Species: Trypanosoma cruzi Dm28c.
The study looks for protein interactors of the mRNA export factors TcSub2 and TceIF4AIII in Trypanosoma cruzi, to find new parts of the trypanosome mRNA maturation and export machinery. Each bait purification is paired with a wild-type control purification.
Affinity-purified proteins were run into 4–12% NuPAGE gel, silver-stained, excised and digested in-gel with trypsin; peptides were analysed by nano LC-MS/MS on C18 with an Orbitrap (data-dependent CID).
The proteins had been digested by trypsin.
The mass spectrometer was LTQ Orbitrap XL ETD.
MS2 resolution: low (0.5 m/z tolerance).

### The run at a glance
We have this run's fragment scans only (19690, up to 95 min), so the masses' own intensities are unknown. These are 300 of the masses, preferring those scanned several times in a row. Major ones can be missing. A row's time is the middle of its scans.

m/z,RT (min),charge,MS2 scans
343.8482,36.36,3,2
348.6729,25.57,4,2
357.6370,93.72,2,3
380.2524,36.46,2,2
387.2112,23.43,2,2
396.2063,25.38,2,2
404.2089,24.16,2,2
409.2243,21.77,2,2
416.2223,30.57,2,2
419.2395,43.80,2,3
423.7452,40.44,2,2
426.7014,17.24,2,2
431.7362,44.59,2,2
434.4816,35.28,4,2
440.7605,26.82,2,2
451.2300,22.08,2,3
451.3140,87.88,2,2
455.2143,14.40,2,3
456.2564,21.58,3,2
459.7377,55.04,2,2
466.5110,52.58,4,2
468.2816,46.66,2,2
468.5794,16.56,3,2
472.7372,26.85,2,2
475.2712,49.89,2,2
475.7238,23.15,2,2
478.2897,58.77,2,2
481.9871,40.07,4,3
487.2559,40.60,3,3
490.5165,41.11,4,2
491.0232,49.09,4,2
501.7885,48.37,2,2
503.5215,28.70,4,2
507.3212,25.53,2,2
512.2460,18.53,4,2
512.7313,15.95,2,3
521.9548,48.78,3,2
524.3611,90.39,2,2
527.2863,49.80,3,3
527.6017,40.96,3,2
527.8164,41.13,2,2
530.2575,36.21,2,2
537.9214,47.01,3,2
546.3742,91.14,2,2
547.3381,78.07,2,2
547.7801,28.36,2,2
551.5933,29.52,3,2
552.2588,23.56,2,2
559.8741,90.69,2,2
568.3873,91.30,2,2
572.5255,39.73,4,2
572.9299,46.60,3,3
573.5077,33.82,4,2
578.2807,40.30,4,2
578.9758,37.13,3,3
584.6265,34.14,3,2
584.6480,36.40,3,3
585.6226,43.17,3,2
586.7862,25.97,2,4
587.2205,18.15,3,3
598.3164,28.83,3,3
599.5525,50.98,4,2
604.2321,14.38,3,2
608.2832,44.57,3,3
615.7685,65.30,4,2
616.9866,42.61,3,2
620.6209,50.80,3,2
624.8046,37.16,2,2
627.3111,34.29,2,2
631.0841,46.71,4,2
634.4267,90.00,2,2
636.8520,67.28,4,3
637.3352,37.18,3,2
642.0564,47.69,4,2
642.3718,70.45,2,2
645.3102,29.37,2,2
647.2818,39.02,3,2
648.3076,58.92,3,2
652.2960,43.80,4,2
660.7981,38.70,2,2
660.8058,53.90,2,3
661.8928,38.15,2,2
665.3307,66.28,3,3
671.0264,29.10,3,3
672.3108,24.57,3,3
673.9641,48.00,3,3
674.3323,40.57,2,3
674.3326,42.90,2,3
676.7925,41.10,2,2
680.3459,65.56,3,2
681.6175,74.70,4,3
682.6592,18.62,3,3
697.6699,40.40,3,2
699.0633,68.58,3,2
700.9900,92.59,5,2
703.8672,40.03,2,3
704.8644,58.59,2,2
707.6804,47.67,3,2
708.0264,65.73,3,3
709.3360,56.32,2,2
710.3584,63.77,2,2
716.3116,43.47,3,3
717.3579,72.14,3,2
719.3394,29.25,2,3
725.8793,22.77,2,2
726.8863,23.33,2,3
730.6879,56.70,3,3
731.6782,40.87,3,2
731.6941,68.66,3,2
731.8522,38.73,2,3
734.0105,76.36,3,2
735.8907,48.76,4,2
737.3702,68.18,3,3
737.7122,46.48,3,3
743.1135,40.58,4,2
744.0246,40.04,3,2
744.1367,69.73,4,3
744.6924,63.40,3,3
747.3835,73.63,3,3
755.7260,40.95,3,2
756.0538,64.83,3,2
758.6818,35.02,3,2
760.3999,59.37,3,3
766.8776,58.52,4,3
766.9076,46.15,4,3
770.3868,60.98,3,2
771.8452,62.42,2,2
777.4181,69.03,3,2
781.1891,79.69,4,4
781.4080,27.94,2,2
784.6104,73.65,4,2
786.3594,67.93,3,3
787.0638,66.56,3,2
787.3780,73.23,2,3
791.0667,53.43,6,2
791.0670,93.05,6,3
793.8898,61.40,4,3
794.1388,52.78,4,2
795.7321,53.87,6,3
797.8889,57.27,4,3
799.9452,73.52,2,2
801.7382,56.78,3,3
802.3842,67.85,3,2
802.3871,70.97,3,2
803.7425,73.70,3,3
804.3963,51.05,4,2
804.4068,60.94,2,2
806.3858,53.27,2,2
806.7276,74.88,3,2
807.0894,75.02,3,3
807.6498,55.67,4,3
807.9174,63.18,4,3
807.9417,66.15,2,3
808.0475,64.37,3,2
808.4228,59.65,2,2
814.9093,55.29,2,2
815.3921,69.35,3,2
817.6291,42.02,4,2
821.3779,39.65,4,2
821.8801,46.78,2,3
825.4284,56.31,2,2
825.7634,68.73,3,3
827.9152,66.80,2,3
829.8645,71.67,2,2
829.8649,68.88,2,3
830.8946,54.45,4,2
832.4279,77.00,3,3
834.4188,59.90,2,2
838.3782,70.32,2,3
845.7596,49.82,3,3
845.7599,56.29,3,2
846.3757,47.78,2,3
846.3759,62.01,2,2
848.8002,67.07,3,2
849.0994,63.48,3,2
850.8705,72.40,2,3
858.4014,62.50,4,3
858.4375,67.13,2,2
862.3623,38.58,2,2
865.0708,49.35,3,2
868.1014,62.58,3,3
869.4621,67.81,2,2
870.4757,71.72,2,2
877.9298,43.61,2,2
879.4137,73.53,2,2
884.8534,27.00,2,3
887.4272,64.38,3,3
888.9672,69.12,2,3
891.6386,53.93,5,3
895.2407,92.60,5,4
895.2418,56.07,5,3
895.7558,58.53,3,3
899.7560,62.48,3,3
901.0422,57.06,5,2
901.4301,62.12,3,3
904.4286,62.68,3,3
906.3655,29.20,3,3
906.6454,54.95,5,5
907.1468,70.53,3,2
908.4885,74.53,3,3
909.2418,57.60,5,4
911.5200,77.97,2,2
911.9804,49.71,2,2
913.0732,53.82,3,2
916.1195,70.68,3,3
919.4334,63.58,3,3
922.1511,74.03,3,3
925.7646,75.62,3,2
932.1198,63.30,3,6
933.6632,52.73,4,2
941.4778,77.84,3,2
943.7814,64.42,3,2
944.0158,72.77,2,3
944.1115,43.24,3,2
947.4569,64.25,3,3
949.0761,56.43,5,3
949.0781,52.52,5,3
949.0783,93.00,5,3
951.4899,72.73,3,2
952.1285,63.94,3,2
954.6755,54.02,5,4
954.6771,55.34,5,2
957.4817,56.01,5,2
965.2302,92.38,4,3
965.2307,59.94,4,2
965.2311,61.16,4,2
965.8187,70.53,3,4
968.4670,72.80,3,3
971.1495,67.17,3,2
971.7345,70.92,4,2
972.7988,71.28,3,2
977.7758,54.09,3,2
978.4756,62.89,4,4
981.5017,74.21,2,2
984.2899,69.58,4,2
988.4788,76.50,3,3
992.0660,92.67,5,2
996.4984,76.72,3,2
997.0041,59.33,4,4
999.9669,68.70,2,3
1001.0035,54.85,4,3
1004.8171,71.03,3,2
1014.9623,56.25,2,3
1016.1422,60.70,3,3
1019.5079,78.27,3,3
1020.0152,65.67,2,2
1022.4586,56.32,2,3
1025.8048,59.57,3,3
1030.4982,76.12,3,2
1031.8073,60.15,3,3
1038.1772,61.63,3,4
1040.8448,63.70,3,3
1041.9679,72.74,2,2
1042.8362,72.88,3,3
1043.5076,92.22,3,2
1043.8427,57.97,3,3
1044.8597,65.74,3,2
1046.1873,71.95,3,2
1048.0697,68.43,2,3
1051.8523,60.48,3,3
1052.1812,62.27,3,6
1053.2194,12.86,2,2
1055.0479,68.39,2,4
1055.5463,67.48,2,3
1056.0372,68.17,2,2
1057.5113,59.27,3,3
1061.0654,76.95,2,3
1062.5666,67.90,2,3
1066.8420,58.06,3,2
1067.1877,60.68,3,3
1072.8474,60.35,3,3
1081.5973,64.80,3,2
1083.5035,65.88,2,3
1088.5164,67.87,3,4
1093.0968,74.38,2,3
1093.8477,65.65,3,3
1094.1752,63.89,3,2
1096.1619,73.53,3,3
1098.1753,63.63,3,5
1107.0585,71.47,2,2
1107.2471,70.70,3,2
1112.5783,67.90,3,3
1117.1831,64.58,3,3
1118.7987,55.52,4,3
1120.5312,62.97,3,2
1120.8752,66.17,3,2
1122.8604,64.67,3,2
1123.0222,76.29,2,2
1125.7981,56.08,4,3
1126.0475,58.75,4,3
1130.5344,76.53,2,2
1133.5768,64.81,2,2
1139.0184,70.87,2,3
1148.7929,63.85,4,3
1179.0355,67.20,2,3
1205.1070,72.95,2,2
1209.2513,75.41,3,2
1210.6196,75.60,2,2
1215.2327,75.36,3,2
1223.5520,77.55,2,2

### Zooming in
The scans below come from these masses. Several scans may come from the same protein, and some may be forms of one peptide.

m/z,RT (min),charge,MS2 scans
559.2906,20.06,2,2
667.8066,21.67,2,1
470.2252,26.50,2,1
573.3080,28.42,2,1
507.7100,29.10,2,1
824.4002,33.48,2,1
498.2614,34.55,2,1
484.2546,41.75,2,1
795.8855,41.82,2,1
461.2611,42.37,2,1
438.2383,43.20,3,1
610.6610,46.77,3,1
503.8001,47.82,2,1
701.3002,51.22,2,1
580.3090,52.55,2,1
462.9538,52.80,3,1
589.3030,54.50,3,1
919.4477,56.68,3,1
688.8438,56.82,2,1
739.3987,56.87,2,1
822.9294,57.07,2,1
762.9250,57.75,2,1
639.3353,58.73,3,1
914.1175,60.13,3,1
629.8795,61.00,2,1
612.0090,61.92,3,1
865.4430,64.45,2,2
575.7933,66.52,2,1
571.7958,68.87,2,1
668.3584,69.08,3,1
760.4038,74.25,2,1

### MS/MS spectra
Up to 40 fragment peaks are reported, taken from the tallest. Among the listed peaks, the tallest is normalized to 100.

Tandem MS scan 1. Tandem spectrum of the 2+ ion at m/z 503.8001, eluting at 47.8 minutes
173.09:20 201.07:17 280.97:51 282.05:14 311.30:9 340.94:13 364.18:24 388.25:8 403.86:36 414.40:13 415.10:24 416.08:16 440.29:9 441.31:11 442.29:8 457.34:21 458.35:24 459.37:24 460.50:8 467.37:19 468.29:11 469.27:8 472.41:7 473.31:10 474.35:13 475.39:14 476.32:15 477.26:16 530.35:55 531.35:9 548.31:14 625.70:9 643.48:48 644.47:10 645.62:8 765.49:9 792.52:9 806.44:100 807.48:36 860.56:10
Explained peaks: 530.35 (y5), 643.48 (y6 +I), 806.44 (y7 +Y), 403.86 (y7²⁺), 201.07 (b2 +SL), 364.18 (b3 +Y), 477.26 (b4 +I), 548.31 (b5 +A), 860.56 (b8 +QAL), 441.31 (y4-H2O), 173.09 (a2), 531.35 (y5 isotope), 644.47 (y6 isotope), 807.48 (y7 isotope)
Assignment: SLYIAQALK, 0.99
Protein: a variant or close relative of N-terminal region of Chorein, a TM vesicle-mediated sorter family protein (C3747_6g529, A0A2V2XI44)

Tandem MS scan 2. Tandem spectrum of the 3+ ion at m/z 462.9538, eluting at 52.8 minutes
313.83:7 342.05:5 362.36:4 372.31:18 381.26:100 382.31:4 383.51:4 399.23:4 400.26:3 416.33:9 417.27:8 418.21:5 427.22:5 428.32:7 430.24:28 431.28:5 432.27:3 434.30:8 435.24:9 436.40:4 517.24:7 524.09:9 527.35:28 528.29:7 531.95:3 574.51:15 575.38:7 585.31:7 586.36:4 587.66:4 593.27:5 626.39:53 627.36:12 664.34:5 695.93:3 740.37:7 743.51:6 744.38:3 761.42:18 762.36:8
Explained peaks: 416.33 (y3 +QLR), 517.24 (y4 +T), 664.34 (y5 +F), 761.42 (y6 +P), 381.26 (y6²⁺), 428.32 (b4), 527.35 (b5 +V), 626.39 (b6 +V), 313.83 (b6²⁺), 362.36 (b7²⁺ +P), 399.23 (y3-NH3), 372.31 (y6-H2O²⁺), 528.29 (b5 isotope), 627.36 (b6 isotope), 762.36 (y6 isotope)
Assignment: KVSIVVPFTQLR, 0.99
Protein: N-terminal region of Chorein, a TM vesicle-mediated sorter family protein (C3747_6g529, A0A2V2XI44)

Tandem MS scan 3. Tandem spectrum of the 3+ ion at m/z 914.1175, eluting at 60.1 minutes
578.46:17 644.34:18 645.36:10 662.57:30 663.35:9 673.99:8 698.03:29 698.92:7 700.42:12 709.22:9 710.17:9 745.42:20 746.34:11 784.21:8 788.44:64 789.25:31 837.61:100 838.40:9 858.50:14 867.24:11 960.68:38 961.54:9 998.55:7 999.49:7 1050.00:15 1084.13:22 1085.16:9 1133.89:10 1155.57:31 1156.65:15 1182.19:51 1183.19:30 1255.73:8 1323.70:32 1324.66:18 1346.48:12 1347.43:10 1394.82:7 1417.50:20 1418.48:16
Explained peaks: 644.34 (y6), 745.42 (y7 +T), 858.50 (y8 +L), 1155.57 (y11 +PSL), 578.46 (y11²⁺), 1323.70 (y13 +PA), 662.57 (y13²⁺), 1394.82 (y14 +A), 698.03 (y14²⁺), 1346.48 (b15), 673.99 (b15²⁺), 1417.50 (b16 +A), 709.22 (b16²⁺), 998.55 (b22²⁺), 700.42 (b16-H2O²⁺), 784.21 (b18-H2O²⁺), 645.36 (y6 isotope), 746.34 (y7 isotope), 1156.65 (y11 isotope), 1324.66 (y13 isotope), 1347.43 (b15 isotope), 1418.48 (b16 isotope)
Assignment: SGHGSGFMADAGDGVAPAPSLLTPLTTGR, 0.60
Protein: a variant or close relative of N-terminal region of Chorein, a TM vesicle-mediated sorter family protein (C3747_6g529, A0A2V2XI44), if the peptide is right

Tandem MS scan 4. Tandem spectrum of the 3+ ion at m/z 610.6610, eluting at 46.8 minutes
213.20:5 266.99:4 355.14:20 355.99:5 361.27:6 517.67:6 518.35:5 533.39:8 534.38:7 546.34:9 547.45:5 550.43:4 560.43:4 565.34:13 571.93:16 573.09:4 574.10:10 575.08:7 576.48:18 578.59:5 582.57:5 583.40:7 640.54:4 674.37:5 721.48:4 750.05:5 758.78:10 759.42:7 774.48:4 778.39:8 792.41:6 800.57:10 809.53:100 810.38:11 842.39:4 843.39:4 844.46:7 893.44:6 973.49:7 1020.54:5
Explained peaks: 361.27 (y3 +TLK), 533.39 (y5 +GD), 778.39 (y8 +GMG), 893.44 (y9 +D), 758.78 (y15²⁺), 809.53 (y16²⁺ +T), 213.20 (b2 +VL), 842.39 (b17²⁺), 800.57 (y16-H2O²⁺), 571.93 (y17-H2O³⁺), 546.34 (b11-H2O²⁺)
Assignment: VLTGVKPLEDGMGGDTLK, 0.90
Protein: a variant or close relative of N-terminal region of Chorein, a TM vesicle-mediated sorter family protein (C3747_6g529, A0A2V2XI44)

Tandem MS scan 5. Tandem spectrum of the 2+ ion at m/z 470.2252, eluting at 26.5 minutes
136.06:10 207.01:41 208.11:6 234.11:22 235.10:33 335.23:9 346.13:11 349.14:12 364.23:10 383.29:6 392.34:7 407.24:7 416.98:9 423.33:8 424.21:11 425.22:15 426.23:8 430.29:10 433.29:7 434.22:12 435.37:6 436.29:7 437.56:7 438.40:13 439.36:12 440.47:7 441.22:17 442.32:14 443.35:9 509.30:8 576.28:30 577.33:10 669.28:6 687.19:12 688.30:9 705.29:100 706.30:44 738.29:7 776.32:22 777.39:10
Explained peaks: 234.11 (y2 +SK), 349.14 (y3 +D), 576.28 (y5 +NI), 705.29 (y6 +E), 776.32 (y7 +A), 235.10 (b2 +YA), 364.23 (b3 +E), 346.13 (b3-H2O), 207.01 (a2), 577.33 (y5 isotope), 777.39 (y7 isotope)
Assignment: YAENIDSK, 0.99
Protein: N-terminal region of Chorein, a TM vesicle-mediated sorter family protein (C3747_6g529, A0A2V2XI44)

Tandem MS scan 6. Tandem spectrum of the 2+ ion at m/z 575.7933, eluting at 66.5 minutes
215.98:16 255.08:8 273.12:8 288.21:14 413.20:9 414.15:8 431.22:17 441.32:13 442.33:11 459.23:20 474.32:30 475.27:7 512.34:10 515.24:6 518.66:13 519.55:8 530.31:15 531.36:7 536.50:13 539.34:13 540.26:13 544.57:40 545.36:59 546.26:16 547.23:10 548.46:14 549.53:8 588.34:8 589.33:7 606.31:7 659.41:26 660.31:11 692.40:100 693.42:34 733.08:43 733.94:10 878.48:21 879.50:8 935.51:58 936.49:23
Explained peaks: 288.21 (y2 +LR), 474.32 (y3 +W), 545.36 (y4 +A), 692.40 (y5 +F), 878.48 (y6 +W), 935.51 (y7 +G), 215.98 (b2 +NT), 273.12 (b3 +G), 459.23 (b4 +W), 606.31 (b5 +F), 255.08 (b3-H2O), 588.34 (b5-H2O), 475.27 (y3 isotope), 546.26 (y4 isotope), 693.42 (y5 isotope), 879.50 (y6 isotope), 936.49 (y7 isotope)
Assignment: NTGWFAWLR, 0.99
Protein: N-terminal region of Chorein, a TM vesicle-mediated sorter family protein (C3747_6g529, A0A2V2XI44)

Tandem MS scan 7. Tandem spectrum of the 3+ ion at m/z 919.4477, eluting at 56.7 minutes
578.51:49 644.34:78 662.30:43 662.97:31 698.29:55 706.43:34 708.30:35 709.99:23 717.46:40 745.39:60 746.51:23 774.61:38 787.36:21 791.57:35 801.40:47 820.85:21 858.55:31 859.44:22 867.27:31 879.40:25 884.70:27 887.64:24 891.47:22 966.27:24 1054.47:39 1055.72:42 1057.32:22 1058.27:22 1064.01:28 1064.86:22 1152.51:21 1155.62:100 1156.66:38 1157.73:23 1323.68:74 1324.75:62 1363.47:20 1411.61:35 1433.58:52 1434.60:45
Explained peaks: 644.34 (y6), 745.39 (y7 +T), 858.55 (y8 +L), 1155.62 (y11 +PSL), 578.51 (y11²⁺), 1323.68 (y13 +PA), 698.29 (y14²⁺ +A), 1064.01 (y22²⁺), 1433.58 (b16), 717.46 (b16²⁺), 801.40 (b18²⁺ +PA), 1057.32 (b23²⁺), 708.30 (b16-H2O²⁺), 746.51 (y7 isotope), 859.44 (y8 isotope), 1156.66 (y11 isotope), 1324.75 (y13 isotope), 1434.60 (b16 isotope)
Assignment: SGHGSGFM[Oxidation]ADAGDGVAPAPSLLTPLTTGR, 0.90
Protein: a variant or close relative of N-terminal region of Chorein, a TM vesicle-mediated sorter family protein (C3747_6g529, A0A2V2XI44)

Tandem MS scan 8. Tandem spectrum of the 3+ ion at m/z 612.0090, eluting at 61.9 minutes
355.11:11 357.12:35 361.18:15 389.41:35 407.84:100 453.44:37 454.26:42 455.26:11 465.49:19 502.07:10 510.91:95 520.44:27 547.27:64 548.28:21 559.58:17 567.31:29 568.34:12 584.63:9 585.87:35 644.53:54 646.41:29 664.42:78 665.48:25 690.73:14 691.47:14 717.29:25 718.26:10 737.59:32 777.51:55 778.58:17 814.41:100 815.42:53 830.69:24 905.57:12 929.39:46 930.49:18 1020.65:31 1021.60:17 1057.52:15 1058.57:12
Explained peaks: 361.18 (y2 +WR), 547.27 (y3 +W), 717.29 (y5 +AV), 814.41 (y6 +P), 407.84 (y6²⁺), 929.39 (y7 +D), 465.49 (y7²⁺), 1057.52 (y8 +Q), 585.87 (y9²⁺ +L), 690.73 (y11²⁺ +PI), 355.11 (b3 +RPT), 454.26 (b4 +V), 664.42 (b6 +PI), 777.51 (b7 +L), 389.41 (b7²⁺), 905.57 (b8 +Q), 453.44 (b8²⁺), 1020.65 (b9 +D), 510.91 (b9²⁺), 559.58 (b10²⁺ +P), 644.53 (b12²⁺ +AV), 737.59 (b13²⁺ +W), 520.44 (y8-H2O²⁺), 646.41 (y4 or b6-H2O), 830.69 (b14²⁺ or y14-H2O²⁺), 455.26 (b4 isotope), 548.28 (y3 isotope), 665.48 (b6 isotope), 718.26 (y5 isotope), 778.58 (b7 isotope), 815.42 (y6 isotope), 930.49 (y7 isotope), 1021.60 (b9 isotope), 1058.57 (y8 isotope)
Assignment: RPTVPILQDPAVWWR, 0.99
Protein: a variant or close relative of N-terminal region of Chorein, a TM vesicle-mediated sorter family protein (C3747_6g529, A0A2V2XI44)

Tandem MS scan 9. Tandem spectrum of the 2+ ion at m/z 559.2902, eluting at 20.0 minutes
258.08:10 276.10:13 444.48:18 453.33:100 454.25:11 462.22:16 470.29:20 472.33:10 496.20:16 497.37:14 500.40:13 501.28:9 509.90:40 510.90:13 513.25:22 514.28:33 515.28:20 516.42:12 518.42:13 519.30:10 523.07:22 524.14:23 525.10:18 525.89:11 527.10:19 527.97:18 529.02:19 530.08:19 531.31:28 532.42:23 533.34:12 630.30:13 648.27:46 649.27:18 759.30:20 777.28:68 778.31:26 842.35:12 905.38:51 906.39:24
Explained peaks: 276.10 (y2 +EK), 462.22 (y4 +GE), 648.27 (y6 +GE), 777.28 (y7 +E), 905.38 (y8 +K), 509.90 (y9²⁺ +L), 470.29 (b4), 842.35 (b8), 258.08 (y2-H2O), 630.30 (y6-H2O), 759.30 (y7-H2O), 453.33 (y8²⁺ or b4-NH3), 649.27 (y6 isotope), 778.31 (y7 isotope), 906.39 (y8 isotope)
Assignment: VLKEGEGEEK, 0.99
Protein: a variant or close relative of N-terminal region of Chorein, a TM vesicle-mediated sorter family protein (C3747_6g529, A0A2V2XI44)

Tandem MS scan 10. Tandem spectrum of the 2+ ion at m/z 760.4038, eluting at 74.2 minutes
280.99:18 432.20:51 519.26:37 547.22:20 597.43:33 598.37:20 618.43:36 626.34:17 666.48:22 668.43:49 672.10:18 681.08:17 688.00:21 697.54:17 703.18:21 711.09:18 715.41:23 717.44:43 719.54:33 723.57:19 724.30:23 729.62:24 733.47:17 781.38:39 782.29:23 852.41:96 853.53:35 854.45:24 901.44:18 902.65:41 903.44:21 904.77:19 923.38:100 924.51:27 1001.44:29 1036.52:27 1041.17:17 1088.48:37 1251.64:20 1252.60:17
Explained peaks: 432.20 (y4), 519.26 (y5 +S), 666.48 (y6 +F), 781.38 (y7 +D), 852.41 (y8 +A), 923.38 (y9 +A), 1036.52 (y10 +L), 1251.64 (y12 +SQ), 626.34 (y12²⁺), 597.43 (b5), 668.43 (b6 +A), 1001.44 (b9 +ADF), 1088.48 (b10 +S), 782.29 (y7 isotope), 853.53 (y8 isotope), 924.51 (y9 isotope), 1252.60 (y12 isotope)
Assignment: [Acetyl]-LLSQLAADFSPTSK, 0.85
Protein: a variant or close relative of N-terminal region of Chorein, a TM vesicle-mediated sorter family protein (C3747_6g529, A0A2V2XI44)

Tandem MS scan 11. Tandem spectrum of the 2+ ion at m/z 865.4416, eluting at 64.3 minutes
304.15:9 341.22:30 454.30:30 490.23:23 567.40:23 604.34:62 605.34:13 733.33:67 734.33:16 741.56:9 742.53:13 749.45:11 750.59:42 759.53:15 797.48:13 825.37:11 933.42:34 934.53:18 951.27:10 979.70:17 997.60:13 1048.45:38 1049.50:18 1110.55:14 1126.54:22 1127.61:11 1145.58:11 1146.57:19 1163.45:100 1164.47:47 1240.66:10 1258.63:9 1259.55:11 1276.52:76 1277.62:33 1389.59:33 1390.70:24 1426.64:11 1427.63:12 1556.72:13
Explained peaks: 304.15 (y2 +ER), 490.23 (y3 +W), 604.34 (y4 +N), 733.33 (y5 +E), 933.42 (y7 +SI), 1048.45 (y8 +D), 1163.45 (y9 +D), 1276.52 (y10 +I), 1389.59 (y11 +I), 759.53 (y12²⁺ +Q), 341.22 (b3 +VLQ), 454.30 (b4 +I), 567.40 (b5 +I), 797.48 (b7 +DD), 997.60 (b9 +SI), 1126.54 (b10 +E), 1240.66 (b11 +N), 1426.64 (b12 +W), 1145.58 (y9-H2O), 1258.63 (y10-H2O), 1259.55 (y10-NH3), 750.59 (y12-H2O²⁺), 605.34 (y4 isotope), 734.33 (y5 isotope), 934.53 (y7 isotope), 1049.50 (y8 isotope), 1127.61 (b10 isotope), 1164.47 (y9 isotope), 1277.62 (y10 isotope), 1390.70 (y11 isotope)
Assignment: VLQIIDDSIENWER, 0.99
Protein: a variant or close relative of N-terminal region of Chorein, a TM vesicle-mediated sorter family protein (C3747_6g529, A0A2V2XI44)

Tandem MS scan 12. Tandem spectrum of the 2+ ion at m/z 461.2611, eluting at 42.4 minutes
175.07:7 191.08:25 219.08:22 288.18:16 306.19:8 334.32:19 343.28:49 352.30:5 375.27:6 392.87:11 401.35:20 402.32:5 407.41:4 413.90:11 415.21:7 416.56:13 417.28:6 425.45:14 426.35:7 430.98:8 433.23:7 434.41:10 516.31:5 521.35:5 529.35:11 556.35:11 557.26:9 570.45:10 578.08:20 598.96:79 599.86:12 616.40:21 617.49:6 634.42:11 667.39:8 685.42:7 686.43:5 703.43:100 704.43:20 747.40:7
Explained peaks: 175.07 (y1 +R), 401.35 (y3 +LL), 529.35 (y4 +Q), 616.40 (y5 +S), 703.43 (y6 +S), 352.30 (y6²⁺), 219.08 (b2 +AF), 306.19 (b3 +S), 521.35 (b5 +SQ), 634.42 (b6 +L), 747.40 (b7 +L), 685.42 (y6-H2O), 343.28 (y6-H2O²⁺), 375.27 (b4-H2O), 191.08 (a2), 288.18 (y2 or b3-H2O), 402.32 (y3 isotope), 617.49 (y5 isotope), 704.43 (y6 isotope)
Assignment: AFSSQLLR, 0.99
Protein: a variant or close relative of N-terminal region of Chorein, a TM vesicle-mediated sorter family protein (C3747_6g529, A0A2V2XI44)

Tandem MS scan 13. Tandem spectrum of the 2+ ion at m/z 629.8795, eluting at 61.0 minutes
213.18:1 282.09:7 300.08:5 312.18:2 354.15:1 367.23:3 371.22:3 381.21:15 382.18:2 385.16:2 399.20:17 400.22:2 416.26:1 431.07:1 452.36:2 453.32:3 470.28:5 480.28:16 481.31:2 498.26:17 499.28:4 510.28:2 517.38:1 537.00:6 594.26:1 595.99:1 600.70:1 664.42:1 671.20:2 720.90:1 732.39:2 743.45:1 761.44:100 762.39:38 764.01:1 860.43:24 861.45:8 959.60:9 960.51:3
Against scan 2, this peptide measures about 128.10 Da lighter. The peaks in common include scan 2's y3 and y6. Shifted by that mass: that scan's b4 to 300.08 (b3 here), b5 to 399.20 (b4 here), b6 to 498.26 (b5 here).
Explained peaks: 416.26 (y3 +QLR), 761.44 (y6 +PFT), 860.43 (y7 +V), 959.60 (y8 +V), 537.00 (y9²⁺ +I), 300.08 (b3 +VSI), 399.20 (b4 +V), 498.26 (b5 +V), 282.09 (b3-H2O), 381.21 (b4-H2O), 371.22 (a4), 470.28 (a5), 480.28 (b5-H2O or y8²⁺), 400.22 (b4 isotope), 762.39 (y6 isotope), 861.45 (y7 isotope), 960.51 (y8 isotope)
Assignment: VSIVVPFTQLR, 0.99
Protein: N-terminal region of Chorein, a TM vesicle-mediated sorter family protein (C3747_6g529, A0A2V2XI44)

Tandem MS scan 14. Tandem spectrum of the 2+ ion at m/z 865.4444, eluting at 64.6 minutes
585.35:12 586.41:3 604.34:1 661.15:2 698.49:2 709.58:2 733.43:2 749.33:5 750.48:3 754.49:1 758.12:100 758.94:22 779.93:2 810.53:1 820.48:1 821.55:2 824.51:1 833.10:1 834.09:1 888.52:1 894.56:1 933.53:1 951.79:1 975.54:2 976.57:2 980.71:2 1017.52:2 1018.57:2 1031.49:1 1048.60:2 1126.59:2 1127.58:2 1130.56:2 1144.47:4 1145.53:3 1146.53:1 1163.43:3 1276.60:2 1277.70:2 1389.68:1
Explained peaks: 1163.43 (y9)
Assignment: VLQIIDDSIENWER, 0.99
Protein: a variant or close relative of N-terminal region of Chorein, a TM vesicle-mediated sorter family protein (C3747_6g529, A0A2V2XI44)

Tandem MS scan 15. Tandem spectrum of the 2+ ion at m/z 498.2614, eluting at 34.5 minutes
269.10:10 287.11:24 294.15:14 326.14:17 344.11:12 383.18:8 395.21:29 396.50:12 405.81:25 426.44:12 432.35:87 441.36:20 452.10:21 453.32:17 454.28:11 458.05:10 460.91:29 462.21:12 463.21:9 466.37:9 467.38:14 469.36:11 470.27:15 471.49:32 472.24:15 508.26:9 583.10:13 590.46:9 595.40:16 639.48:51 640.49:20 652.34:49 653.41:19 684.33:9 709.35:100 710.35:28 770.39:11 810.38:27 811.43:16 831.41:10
Explained peaks: 294.15 (y2 +FK), 395.21 (y3 +T), 508.26 (y4 +I), 595.40 (y5 +S), 652.34 (y6 +G), 709.35 (y7 +G), 810.38 (y8 +T), 405.81 (y8²⁺), 441.36 (y9²⁺ +A), 287.11 (b4), 344.11 (b5 +G), 432.35 (y9-H2O²⁺), 269.10 (b4-H2O), 326.14 (b5-H2O), 383.18 (b6-H2O), 684.33 (b9-H2O), 831.41 (b10-H2O), 653.41 (y6 isotope), 710.35 (y7 isotope), 811.43 (y8 isotope)
Assignment: GGATGGSITFK, 0.99
Protein: a variant or close relative of N-terminal region of Chorein, a TM vesicle-mediated sorter family protein (C3747_6g529, A0A2V2XI44)

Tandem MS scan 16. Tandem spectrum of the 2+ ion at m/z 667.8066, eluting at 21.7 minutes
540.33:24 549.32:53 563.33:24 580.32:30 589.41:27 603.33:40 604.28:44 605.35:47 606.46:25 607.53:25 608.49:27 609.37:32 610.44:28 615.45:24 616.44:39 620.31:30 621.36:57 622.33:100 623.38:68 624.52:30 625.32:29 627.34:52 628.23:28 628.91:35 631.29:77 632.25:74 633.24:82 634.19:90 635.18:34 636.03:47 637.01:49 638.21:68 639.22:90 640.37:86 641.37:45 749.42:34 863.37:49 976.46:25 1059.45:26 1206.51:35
Explained peaks: 549.32 (y5), 749.42 (y7 +AE), 863.37 (y8 +N), 976.46 (y9 +I), 1206.51 (y11 +DD), 1059.45 (b10)
Assignment: KDDINAESGEEK, 0.99
Protein: a variant or close relative of N-terminal region of Chorein, a TM vesicle-mediated sorter family protein (C3747_6g529, A0A2V2XI44)

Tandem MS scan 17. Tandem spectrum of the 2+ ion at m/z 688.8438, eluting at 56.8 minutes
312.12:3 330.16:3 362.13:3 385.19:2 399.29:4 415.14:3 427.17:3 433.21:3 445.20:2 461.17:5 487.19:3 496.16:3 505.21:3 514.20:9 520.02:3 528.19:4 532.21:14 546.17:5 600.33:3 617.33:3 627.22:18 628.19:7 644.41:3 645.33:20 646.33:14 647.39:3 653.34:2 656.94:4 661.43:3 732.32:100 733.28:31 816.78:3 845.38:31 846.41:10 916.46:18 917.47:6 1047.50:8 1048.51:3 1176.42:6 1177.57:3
Explained peaks: 732.32 (y6), 845.38 (y7 +I), 916.46 (y8 +A), 1047.50 (y9 +M), 330.16 (b3 +VTE), 461.17 (b4 +M), 532.21 (b5 +A), 645.33 (b6 +I), 312.12 (b3-H2O), 514.20 (b5-H2O), 627.22 (b6-H2O), 433.21 (a4), 628.19 (b6-H2O isotope), 733.28 (y6 isotope), 846.41 (y7 isotope), 917.47 (y8 isotope), 1048.51 (y9 isotope)
Assignment: VTEMAIPDMLEK, 0.99
Protein: a variant or close relative of N-terminal region of Chorein, a TM vesicle-mediated sorter family protein (C3747_6g529, A0A2V2XI44)

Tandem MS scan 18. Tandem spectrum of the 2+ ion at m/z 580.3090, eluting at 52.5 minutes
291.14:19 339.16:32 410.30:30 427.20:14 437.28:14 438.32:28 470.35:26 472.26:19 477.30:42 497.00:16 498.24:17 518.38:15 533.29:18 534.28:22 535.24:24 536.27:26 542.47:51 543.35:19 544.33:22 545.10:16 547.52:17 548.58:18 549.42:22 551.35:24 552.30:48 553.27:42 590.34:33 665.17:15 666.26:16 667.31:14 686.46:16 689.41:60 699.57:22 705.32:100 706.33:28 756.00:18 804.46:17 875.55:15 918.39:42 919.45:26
Explained peaks: 291.14 (y3 +SGK), 477.30 (y4 +W), 590.34 (y5 +L), 705.32 (y6 +D), 804.46 (y7 +V), 918.39 (y8 +N), 339.16 (b3-NH3), 437.28 (b4-H2O), 552.30 (b5-H2O), 666.26 (b6-NH3), 427.20 (a4), 706.33 (y6 isotope), 919.45 (y8 isotope)
Assignment: QLNVDLWSGK, 0.99
Protein: N-terminal region of Chorein, a TM vesicle-mediated sorter family protein (C3747_6g529, A0A2V2XI44)

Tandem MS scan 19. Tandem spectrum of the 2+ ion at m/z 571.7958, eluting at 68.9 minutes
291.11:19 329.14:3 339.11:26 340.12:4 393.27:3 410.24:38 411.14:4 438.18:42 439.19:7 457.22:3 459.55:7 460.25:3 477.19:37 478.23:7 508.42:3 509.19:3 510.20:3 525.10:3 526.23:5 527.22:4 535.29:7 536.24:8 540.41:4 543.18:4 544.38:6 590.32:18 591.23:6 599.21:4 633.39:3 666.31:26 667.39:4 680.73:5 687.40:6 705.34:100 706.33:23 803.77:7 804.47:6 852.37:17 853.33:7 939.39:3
Against scan 18, the neutral mass is about 17.03 Da lighter. The peaks in common include that scan's y3, y4, y5, y6 and y7.
Explained peaks: 291.11 (y3 +SGK), 477.19 (y4 +W), 590.32 (y5 +L), 705.34 (y6 +D), 804.47 (y7 +V), 339.11 (b3 +[Gln->pyro-Glu]-QLN), 438.18 (b4 +V), 666.31 (b6 +DL), 852.37 (b7 +W), 939.39 (b8 +S), 687.40 (y6-H2O), 535.29 (b5-H2O), 536.24 (b5-NH3), 410.24 (a4), 439.19 (b4 isotope), 478.23 (y4 isotope), 591.23 (y5 isotope), 667.39 (b6 isotope), 706.33 (y6 isotope), 853.33 (b7 isotope)
Assignment: [Gln->pyro-Glu]-QLNVDLWSGK, 0.99
Protein: N-terminal region of Chorein, a TM vesicle-mediated sorter family protein (C3747_6g529, A0A2V2XI44)

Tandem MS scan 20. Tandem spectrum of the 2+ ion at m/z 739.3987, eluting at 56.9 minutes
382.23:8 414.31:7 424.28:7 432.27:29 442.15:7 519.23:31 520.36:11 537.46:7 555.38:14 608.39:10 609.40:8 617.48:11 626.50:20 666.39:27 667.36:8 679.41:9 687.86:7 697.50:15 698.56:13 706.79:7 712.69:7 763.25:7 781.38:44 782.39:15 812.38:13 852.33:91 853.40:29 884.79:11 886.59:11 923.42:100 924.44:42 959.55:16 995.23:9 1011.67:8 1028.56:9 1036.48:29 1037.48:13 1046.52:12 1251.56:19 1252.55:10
Against scan 10, this peptide measures about 42.01 Da lighter. Shared peaks include scan 10's y4, y5, y6, y7, y8, y9, y10 and y12. Moved by the same mass: scan 10's b5 to 555.38, b9 to 959.55, b10 to 1046.52.
Explained peaks: 432.27 (y4), 519.23 (y5 +S), 666.39 (y6 +F), 781.38 (y7 +D), 852.33 (y8 +A), 923.42 (y9 +A), 1036.48 (y10 +L), 1251.56 (y12 +SQ), 442.15 (b4), 555.38 (b5 +L), 697.50 (b7 +AA), 812.38 (b8 +D), 959.55 (b9 +F), 1046.52 (b10 +S), 763.25 (y7-H2O), 382.23 (y7-H2O²⁺), 617.48 (y12-H2O²⁺), 424.28 (b4-H2O), 537.46 (b5-H2O), 608.39 (b6-H2O), 679.41 (b7-H2O), 1028.56 (b10-H2O), 626.50 (b6 or y12²⁺), 520.36 (y5 isotope), 667.36 (y6 isotope), 782.39 (y7 isotope), 853.40 (y8 isotope), 924.44 (y9 isotope), 1037.48 (y10 isotope), 1252.55 (y12 isotope)
Assignment: LLSQLAADFSPTSK, 0.99
Protein: a variant or close relative of N-terminal region of Chorein, a TM vesicle-mediated sorter family protein (C3747_6g529, A0A2V2XI44)

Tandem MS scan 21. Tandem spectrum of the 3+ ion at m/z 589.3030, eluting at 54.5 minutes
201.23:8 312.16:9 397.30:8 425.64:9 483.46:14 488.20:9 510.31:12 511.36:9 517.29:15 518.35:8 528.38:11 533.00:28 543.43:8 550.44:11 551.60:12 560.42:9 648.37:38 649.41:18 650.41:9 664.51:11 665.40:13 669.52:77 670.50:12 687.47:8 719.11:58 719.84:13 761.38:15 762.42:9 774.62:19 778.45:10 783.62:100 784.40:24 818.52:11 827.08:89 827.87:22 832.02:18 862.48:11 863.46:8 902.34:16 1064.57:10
Explained peaks: 550.44 (y4), 687.47 (y5 +H), 425.64 (y6²⁺ +Y), 483.46 (y7²⁺ +D), 1064.57 (y8 +V), 533.00 (y8²⁺), 669.52 (y10²⁺ +C[Carbamidomethyl]I), 719.11 (y11²⁺ +V), 783.62 (y12²⁺ +E), 827.08 (y13²⁺ +S), 201.23 (b2 +IS), 774.62 (y12-H2O²⁺), 312.16 (b3-H2O)
Assignment: ISEVC[Carbamidomethyl]IVDYHVLYR, 0.99
Protein: N-terminal region of Chorein, a TM vesicle-mediated sorter family protein (C3747_6g529, A0A2V2XI44)

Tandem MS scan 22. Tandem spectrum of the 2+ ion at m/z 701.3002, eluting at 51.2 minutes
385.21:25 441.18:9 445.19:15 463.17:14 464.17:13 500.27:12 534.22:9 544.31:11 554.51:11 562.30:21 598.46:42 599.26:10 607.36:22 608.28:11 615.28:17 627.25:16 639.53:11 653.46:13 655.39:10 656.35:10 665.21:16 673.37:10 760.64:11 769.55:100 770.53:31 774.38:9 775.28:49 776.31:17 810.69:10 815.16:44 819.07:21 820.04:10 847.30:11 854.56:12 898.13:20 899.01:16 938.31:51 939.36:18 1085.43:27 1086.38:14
Explained peaks: 385.21 (y3 +PLR), 500.27 (y4 +D), 615.28 (y5 +D), 775.28 (y6 +C[Carbamidomethyl]), 938.31 (y7 +Y), 1085.43 (y8 +F), 607.36 (y9²⁺ +Q), 464.17 (b4), 627.25 (b5 +Y), 598.46 (y9-H2O²⁺), 776.31 (y6 isotope), 939.36 (y7 isotope), 1086.38 (y8 isotope)
Assignment: GMQFYC[Carbamidomethyl]DDPLR, 0.99
Protein: N-terminal region of Chorein, a TM vesicle-mediated sorter family protein (C3747_6g529, A0A2V2XI44)

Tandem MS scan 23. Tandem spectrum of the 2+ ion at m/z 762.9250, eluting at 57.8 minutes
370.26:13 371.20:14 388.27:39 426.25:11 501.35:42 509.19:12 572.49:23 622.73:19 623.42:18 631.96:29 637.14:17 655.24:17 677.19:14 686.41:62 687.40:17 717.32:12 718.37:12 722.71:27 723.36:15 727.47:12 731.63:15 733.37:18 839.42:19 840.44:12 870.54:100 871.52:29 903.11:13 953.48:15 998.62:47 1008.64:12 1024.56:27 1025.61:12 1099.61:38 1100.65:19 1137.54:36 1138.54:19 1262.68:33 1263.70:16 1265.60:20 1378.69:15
Explained peaks: 388.27 (y3 +QLK), 501.35 (y4 +I), 572.49 (y5 +A), 686.41 (y6 +N), 870.54 (y8 +IA), 998.62 (y9 +Q), 1099.61 (y10 +T), 1262.68 (y11 +Y), 631.96 (y11²⁺), 426.25 (b3 +YVY), 655.24 (b5 +TQ), 839.42 (b7 +IA), 953.48 (b8 +N), 1024.56 (b9 +A), 1137.54 (b10 +I), 1265.60 (b11 +Q), 1378.69 (b12 +L), 370.26 (y3-H2O), 371.20 (y3-NH3), 509.19 (b4-H2O), 687.40 (y6 isotope), 840.44 (b7 isotope), 871.52 (y8 isotope), 1025.61 (b9 isotope), 1100.65 (y10 isotope), 1138.54 (b10 isotope), 1263.70 (y11 isotope)
Assignment: YVYTQIANAIQLK, 0.99
Protein: N-terminal region of Chorein, a TM vesicle-mediated sorter family protein (C3747_6g529, A0A2V2XI44)

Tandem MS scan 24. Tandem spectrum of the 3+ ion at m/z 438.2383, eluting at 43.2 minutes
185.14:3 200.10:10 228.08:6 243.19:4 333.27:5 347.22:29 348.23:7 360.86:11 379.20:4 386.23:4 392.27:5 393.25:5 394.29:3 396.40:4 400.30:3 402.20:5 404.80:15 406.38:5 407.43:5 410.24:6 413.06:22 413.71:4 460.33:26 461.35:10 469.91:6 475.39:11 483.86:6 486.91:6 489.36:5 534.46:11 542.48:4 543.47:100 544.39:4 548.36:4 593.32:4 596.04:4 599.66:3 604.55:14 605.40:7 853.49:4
Explained peaks: 347.22 (y3 +TAR), 460.33 (y4 +L), 360.86 (y6²⁺ +PY), 486.91 (y8²⁺ +HD), 543.47 (y9²⁺ +L), 593.32 (b5), 853.49 (b7 +PY), 483.86 (b8²⁺ +L), 200.10 (a2), 534.46 (b9²⁺ or y9-H2O²⁺), 461.35 (y4 isotope)
Assignment: NLLHDPYLTAR, 0.99
Protein: N-terminal region of Chorein, a TM vesicle-mediated sorter family protein (C3747_6g529, A0A2V2XI44)

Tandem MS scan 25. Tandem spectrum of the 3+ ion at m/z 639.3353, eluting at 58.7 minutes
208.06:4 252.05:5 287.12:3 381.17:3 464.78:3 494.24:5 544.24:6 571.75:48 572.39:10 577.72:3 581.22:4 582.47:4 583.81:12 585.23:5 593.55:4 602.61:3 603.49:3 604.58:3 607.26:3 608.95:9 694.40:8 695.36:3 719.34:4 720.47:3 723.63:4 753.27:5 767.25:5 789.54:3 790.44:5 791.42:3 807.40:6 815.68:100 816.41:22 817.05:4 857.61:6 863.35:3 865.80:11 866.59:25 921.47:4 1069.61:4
Explained peaks: 381.17 (y3 +PHK), 494.24 (y4 +L), 694.40 (y6 +IS), 464.78 (y8²⁺ +SF), 723.63 (y13²⁺), 815.68 (y15²⁺ +PS), 865.80 (y16²⁺ +T), 287.12 (b3 +GQT), 817.05 (b16²⁺), 571.75 (y16-H2O³⁺)
Assignment: GQTPSGAIEFSFISLPHK, 0.99
Protein: a variant or close relative of N-terminal region of Chorein, a TM vesicle-mediated sorter family protein (C3747_6g529, A0A2V2XI44)

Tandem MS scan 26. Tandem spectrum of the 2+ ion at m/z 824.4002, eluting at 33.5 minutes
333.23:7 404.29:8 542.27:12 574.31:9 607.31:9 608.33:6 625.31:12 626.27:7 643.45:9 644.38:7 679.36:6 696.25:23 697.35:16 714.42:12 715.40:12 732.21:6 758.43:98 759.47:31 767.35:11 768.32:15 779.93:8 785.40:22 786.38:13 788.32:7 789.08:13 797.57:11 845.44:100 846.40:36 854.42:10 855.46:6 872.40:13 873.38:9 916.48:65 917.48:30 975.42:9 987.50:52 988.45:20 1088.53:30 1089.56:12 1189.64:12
Explained peaks: 333.23 (y3 +GTR), 404.29 (y4 +A), 574.31 (y6 +GL), 758.43 (y8 +PS), 845.44 (y9 +S), 916.48 (y10 +A), 987.50 (y11 +A), 1088.53 (y12 +T), 1189.64 (y13 +T), 732.21 (b8), 542.27 (b6-H2O), 714.42 (b8-H2O), 715.40 (b8-NH3), 785.40 (b9-H2O), 872.40 (b10-H2O), 759.47 (y8 isotope), 786.38 (b9-H2O isotope), 846.40 (y9 isotope), 917.48 (y10 isotope), 988.45 (y11 isotope), 1089.56 (y12 isotope)
Assignment: EGGTNTTAASPSGLAGTR, 0.99
Protein: a variant or close relative of N-terminal region of Chorein, a TM vesicle-mediated sorter family protein (C3747_6g529, A0A2V2XI44)

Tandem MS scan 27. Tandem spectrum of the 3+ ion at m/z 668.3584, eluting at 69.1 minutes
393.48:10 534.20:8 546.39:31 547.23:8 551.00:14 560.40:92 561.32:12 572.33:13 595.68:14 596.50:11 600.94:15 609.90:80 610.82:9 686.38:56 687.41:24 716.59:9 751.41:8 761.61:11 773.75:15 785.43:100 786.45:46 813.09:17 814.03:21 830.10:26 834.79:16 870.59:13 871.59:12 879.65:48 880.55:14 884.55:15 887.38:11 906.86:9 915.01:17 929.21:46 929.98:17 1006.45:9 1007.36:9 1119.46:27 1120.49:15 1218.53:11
Explained peaks: 572.33 (y5), 686.38 (y6 +N), 785.43 (y7 +V), 393.48 (y7²⁺), 884.55 (y8 +V), 834.79 (y15²⁺), 1006.45 (b9), 1119.46 (b10 +L), 560.40 (b10²⁺), 1218.53 (b11 +V), 609.90 (b11²⁺), 716.59 (b13²⁺ +VN), 773.75 (b14²⁺ +N), 830.10 (b15²⁺ +I), 879.65 (b16²⁺ +V), 929.21 (b17²⁺ +V), 600.94 (b11-H2O²⁺), 870.59 (b16-H2O²⁺), 687.41 (y6 isotope), 786.45 (y7 isotope), 1120.49 (b10 isotope)
Assignment: DGYFSHLGELVVNNIVVK, 0.99
Protein: N-terminal region of Chorein, a TM vesicle-mediated sorter family protein (C3747_6g529, A0A2V2XI44)

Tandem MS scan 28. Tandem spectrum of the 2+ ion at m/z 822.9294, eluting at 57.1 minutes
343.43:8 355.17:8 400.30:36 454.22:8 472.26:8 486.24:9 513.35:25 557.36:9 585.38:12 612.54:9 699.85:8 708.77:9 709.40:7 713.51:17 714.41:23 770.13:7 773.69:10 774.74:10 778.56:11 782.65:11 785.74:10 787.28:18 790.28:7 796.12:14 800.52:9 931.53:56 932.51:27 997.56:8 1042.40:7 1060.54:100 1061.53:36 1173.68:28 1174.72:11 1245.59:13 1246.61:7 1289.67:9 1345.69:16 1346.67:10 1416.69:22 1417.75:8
Explained peaks: 343.43 (y3 +PVK), 400.30 (y4 +G), 513.35 (y5 +L), 612.54 (y6 +V), 713.51 (y7 +T), 800.52 (y8 +S), 931.53 (y9 +M), 1060.54 (y10 +E), 1173.68 (y11 +I), 1345.69 (y13 +GD), 1416.69 (y14 +A), 708.77 (y14²⁺), 773.69 (y15²⁺ +E), 472.26 (b5), 585.38 (b6 +I), 714.41 (b7 +E), 1245.59 (b12), 699.85 (y14-H2O²⁺), 454.22 (b5-H2O), 557.36 (a6), 1061.53 (y10 isotope), 1174.72 (y11 isotope), 1246.61 (b12 isotope), 1346.67 (y13 isotope), 1417.75 (y14 isotope)
Assignment: VEAGDIEMSTVLGPVK, 0.99
Protein: N-terminal region of Chorein, a TM vesicle-mediated sorter family protein (C3747_6g529, A0A2V2XI44)

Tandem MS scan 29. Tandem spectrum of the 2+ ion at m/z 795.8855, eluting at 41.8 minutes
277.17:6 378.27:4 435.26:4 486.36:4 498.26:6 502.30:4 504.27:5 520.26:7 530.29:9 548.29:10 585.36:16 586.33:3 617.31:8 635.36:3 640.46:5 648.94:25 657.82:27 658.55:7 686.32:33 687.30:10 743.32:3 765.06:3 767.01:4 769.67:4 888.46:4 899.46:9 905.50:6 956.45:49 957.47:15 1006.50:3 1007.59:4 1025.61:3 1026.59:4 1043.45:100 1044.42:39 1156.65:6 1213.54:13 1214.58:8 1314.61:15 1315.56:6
Explained peaks: 498.26 (y4), 585.36 (y5 +S), 686.32 (y6 +T), 899.46 (y8 +NV), 956.45 (y9 +G), 1043.45 (y10 +S), 1156.65 (y11 +I), 1213.54 (y12 +G), 1314.61 (y13 +T), 657.82 (y13²⁺), 277.17 (b2 +FE), 378.27 (b3 +T), 435.26 (b4 +G), 548.29 (b5 +I), 635.36 (b6 +S), 905.50 (b9 +GNV), 1006.50 (b10 +T), 1025.61 (y10-H2O), 1026.59 (y10-NH3), 648.94 (y13-H2O²⁺), 530.29 (b5-H2O), 617.31 (b6-H2O), 888.46 (b9-NH3), 520.26 (a5), 586.33 (y5 isotope), 687.30 (y6 isotope), 957.47 (y9 isotope), 1044.42 (y10 isotope), 1214.58 (y12 isotope), 1315.56 (y13 isotope)
Assignment: FETGISGNVTSSTYK, 0.99
Protein: a variant or close relative of N-terminal region of Chorein, a TM vesicle-mediated sorter family protein (C3747_6g529, A0A2V2XI44)

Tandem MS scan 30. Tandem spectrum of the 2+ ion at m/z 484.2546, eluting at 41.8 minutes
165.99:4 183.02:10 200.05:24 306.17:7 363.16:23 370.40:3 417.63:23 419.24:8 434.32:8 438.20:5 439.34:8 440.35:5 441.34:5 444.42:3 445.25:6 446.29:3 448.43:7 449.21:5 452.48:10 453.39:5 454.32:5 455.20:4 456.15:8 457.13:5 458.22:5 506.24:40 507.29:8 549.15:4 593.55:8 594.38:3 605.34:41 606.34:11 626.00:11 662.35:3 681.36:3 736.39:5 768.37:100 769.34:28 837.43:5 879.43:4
Explained peaks: 306.17 (y2 +MR), 419.24 (y3 +L), 506.24 (y4 +S), 605.34 (y5 +V), 768.37 (y6 +Y), 200.05 (b2 +AQ), 363.16 (b3 +Y), 549.15 (b5 +VS), 662.35 (b6 +L), 879.43 (y7-NH3), 183.02 (b2-NH3), 445.25 (b4-NH3), 434.32 (a4), 507.29 (y4 isotope), 606.34 (y5 isotope), 769.34 (y6 isotope)
Assignment: AQYVSLMR, 0.99
Protein: N-terminal region of Chorein, a TM vesicle-mediated sorter family protein (C3747_6g529, A0A2V2XI44)

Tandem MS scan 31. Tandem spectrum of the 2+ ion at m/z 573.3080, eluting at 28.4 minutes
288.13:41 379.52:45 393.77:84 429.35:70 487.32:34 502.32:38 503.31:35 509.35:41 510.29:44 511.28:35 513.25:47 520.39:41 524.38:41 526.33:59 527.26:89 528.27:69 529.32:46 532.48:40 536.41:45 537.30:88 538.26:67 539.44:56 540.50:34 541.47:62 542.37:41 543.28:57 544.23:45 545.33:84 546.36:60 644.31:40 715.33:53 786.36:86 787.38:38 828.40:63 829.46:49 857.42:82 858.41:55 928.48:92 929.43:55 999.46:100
Explained peaks: 502.32 (y6), 644.31 (y8 +AA), 858.41 (y10 +DV), 288.13 (b2 +MR), 715.33 (b7), 786.36 (b8 +A), 857.42 (b9 +A), 928.48 (b10 +A), 999.46 (b11 +A), 787.38 (b8 isotope), 929.43 (b10 isotope)
Assignment: MRDVAAAAAAAK, 0.99
Protein: N-terminal region of Chorein, a TM vesicle-mediated sorter family protein (C3747_6g529, A0A2V2XI44)

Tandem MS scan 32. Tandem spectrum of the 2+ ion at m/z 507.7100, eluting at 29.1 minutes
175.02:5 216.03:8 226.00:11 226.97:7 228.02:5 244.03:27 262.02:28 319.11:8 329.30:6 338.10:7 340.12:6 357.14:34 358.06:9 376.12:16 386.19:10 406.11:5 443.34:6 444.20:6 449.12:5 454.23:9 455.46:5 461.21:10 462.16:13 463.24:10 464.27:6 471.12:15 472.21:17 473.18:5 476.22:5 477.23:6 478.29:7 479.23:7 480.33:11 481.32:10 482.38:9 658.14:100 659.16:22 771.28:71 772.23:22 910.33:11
Explained peaks: 175.02 (y1 +R), 338.10 (y2 +Y), 658.14 (y4 +C[Carbamidomethyl]C[Carbamidomethyl]), 771.28 (y5 +I), 386.19 (y5²⁺), 244.03 (b2 +NE), 357.14 (b3 +I), 226.00 (b2-H2O), 340.12 (b3-NH3), 216.03 (a2), 358.06 (b3 isotope), 772.23 (y5 isotope)
Assignment: NEIC[Carbamidomethyl]C[Carbamidomethyl]YR, 0.90
Protein: a variant or close relative of N-terminal region of Chorein, a TM vesicle-mediated sorter family protein (C3747_6g529, A0A2V2XI44)

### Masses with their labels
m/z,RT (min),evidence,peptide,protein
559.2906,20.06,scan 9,VLKEGEGEEK,"a variant or close relative of N-terminal region of Chorein, a TM vesicle-mediated sorter family protein (A0A2V2XI44)"
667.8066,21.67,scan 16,KDDINAESGEEK,"a variant or close relative of N-terminal region of Chorein, a TM vesicle-mediated sorter family protein (A0A2V2XI44)"
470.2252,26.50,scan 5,YAENIDSK,"N-terminal region of Chorein, a TM vesicle-mediated sorter family protein (A0A2V2XI44)"
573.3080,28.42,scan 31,MRDVAAAAAAAK,"N-terminal region of Chorein, a TM vesicle-mediated sorter family protein (A0A2V2XI44)"
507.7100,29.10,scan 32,NEIC[Carbamidomethyl]C[Carbamidomethyl]YR,"a variant or close relative of N-terminal region of Chorein, a TM vesicle-mediated sorter family protein (A0A2V2XI44)"
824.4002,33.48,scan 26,EGGTNTTAASPSGLAGTR,"a variant or close relative of N-terminal region of Chorein, a TM vesicle-mediated sorter family protein (A0A2V2XI44)"
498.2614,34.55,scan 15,GGATGGSITFK,"a variant or close relative of N-terminal region of Chorein, a TM vesicle-mediated sorter family protein (A0A2V2XI44)"
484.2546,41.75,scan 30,AQYVSLMR,"N-terminal region of Chorein, a TM vesicle-mediated sorter family protein (A0A2V2XI44)"
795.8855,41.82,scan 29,FETGISGNVTSSTYK,"a variant or close relative of N-terminal region of Chorein, a TM vesicle-mediated sorter family protein (A0A2V2XI44)"
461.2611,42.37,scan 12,AFSSQLLR,"a variant or close relative of N-terminal region of Chorein, a TM vesicle-mediated sorter family protein (A0A2V2XI44)"
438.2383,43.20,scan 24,NLLHDPYLTAR,"N-terminal region of Chorein, a TM vesicle-mediated sorter family protein (A0A2V2XI44)"
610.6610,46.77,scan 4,VLTGVKPLEDGMGGDTLK,"a variant or close relative of N-terminal region of Chorein, a TM vesicle-mediated sorter family protein (A0A2V2XI44)"
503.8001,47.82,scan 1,SLYIAQALK,"a variant or close relative of N-terminal region of Chorein, a TM vesicle-mediated sorter family protein (A0A2V2XI44)"
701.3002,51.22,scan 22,GMQFYC[Carbamidomethyl]DDPLR,"N-terminal region of Chorein, a TM vesicle-mediated sorter family protein (A0A2V2XI44)"
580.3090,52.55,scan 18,QLNVDLWSGK,"N-terminal region of Chorein, a TM vesicle-mediated sorter family protein (A0A2V2XI44)"
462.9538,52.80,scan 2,KVSIVVPFTQLR,"N-terminal region of Chorein, a TM vesicle-mediated sorter family protein (A0A2V2XI44)"
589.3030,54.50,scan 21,ISEVC[Carbamidomethyl]IVDYHVLYR,"N-terminal region of Chorein, a TM vesicle-mediated sorter family protein (A0A2V2XI44)"
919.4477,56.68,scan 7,SGHGSGFM[Oxidation]ADAGDGVAPAPSLLTPLTTGR,"a variant or close relative of N-terminal region of Chorein, a TM vesicle-mediated sorter family protein (A0A2V2XI44)"
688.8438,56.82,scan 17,VTEMAIPDMLEK,"a variant or close relative of N-terminal region of Chorein, a TM vesicle-mediated sorter family protein (A0A2V2XI44)"
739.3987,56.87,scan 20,LLSQLAADFSPTSK,"a variant or close relative of N-terminal region of Chorein, a TM vesicle-mediated sorter family protein (A0A2V2XI44)"
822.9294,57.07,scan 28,VEAGDIEMSTVLGPVK,"N-terminal region of Chorein, a TM vesicle-mediated sorter family protein (A0A2V2XI44)"
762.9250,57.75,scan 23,YVYTQIANAIQLK,"N-terminal region of Chorein, a TM vesicle-mediated sorter family protein (A0A2V2XI44)"
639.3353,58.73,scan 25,GQTPSGAIEFSFISLPHK,"a variant or close relative of N-terminal region of Chorein, a TM vesicle-mediated sorter family protein (A0A2V2XI44)"
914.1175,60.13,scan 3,SGHGSGFMADAGDGVAPAPSLLTPLTTGR (uncertain),"a variant or close relative of N-terminal region of Chorein, a TM vesicle-mediated sorter family protein (A0A2V2XI44), if the peptide is right"
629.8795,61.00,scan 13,VSIVVPFTQLR,"N-terminal region of Chorein, a TM vesicle-mediated sorter family protein (A0A2V2XI44)"
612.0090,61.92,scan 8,RPTVPILQDPAVWWR,"a variant or close relative of N-terminal region of Chorein, a TM vesicle-mediated sorter family protein (A0A2V2XI44)"
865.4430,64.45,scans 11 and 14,VLQIIDDSIENWER,"a variant or close relative of N-terminal region of Chorein, a TM vesicle-mediated sorter family protein (A0A2V2XI44)"
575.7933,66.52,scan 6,NTGWFAWLR,"N-terminal region of Chorein, a TM vesicle-mediated sorter family protein (A0A2V2XI44)"
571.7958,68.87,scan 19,[Gln->pyro-Glu]-QLNVDLWSGK,"N-terminal region of Chorein, a TM vesicle-mediated sorter family protein (A0A2V2XI44)"
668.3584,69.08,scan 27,DGYFSHLGELVVNNIVVK,"N-terminal region of Chorein, a TM vesicle-mediated sorter family protein (A0A2V2XI44)"
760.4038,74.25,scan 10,[Acetyl]-LLSQLAADFSPTSK,"a variant or close relative of N-terminal region of Chorein, a TM vesicle-mediated sorter family protein (A0A2V2XI44)"

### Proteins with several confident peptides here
- Scans 1, 2, 4, 5, 6, 7, 8, 9, 10, 11, 12, 13, 14, 15, 16, 17, 18, 19, 20, 21, 22, 23, 24, 25, 26, 27, 28, 29, 30, 31 and 32: 28 peptides of N-terminal region of Chorein, a TM vesicle-mediated sorter family protein (C3747_6g529, A0A2V2XI44) or of its close relatives. Scan 3 may belong here too.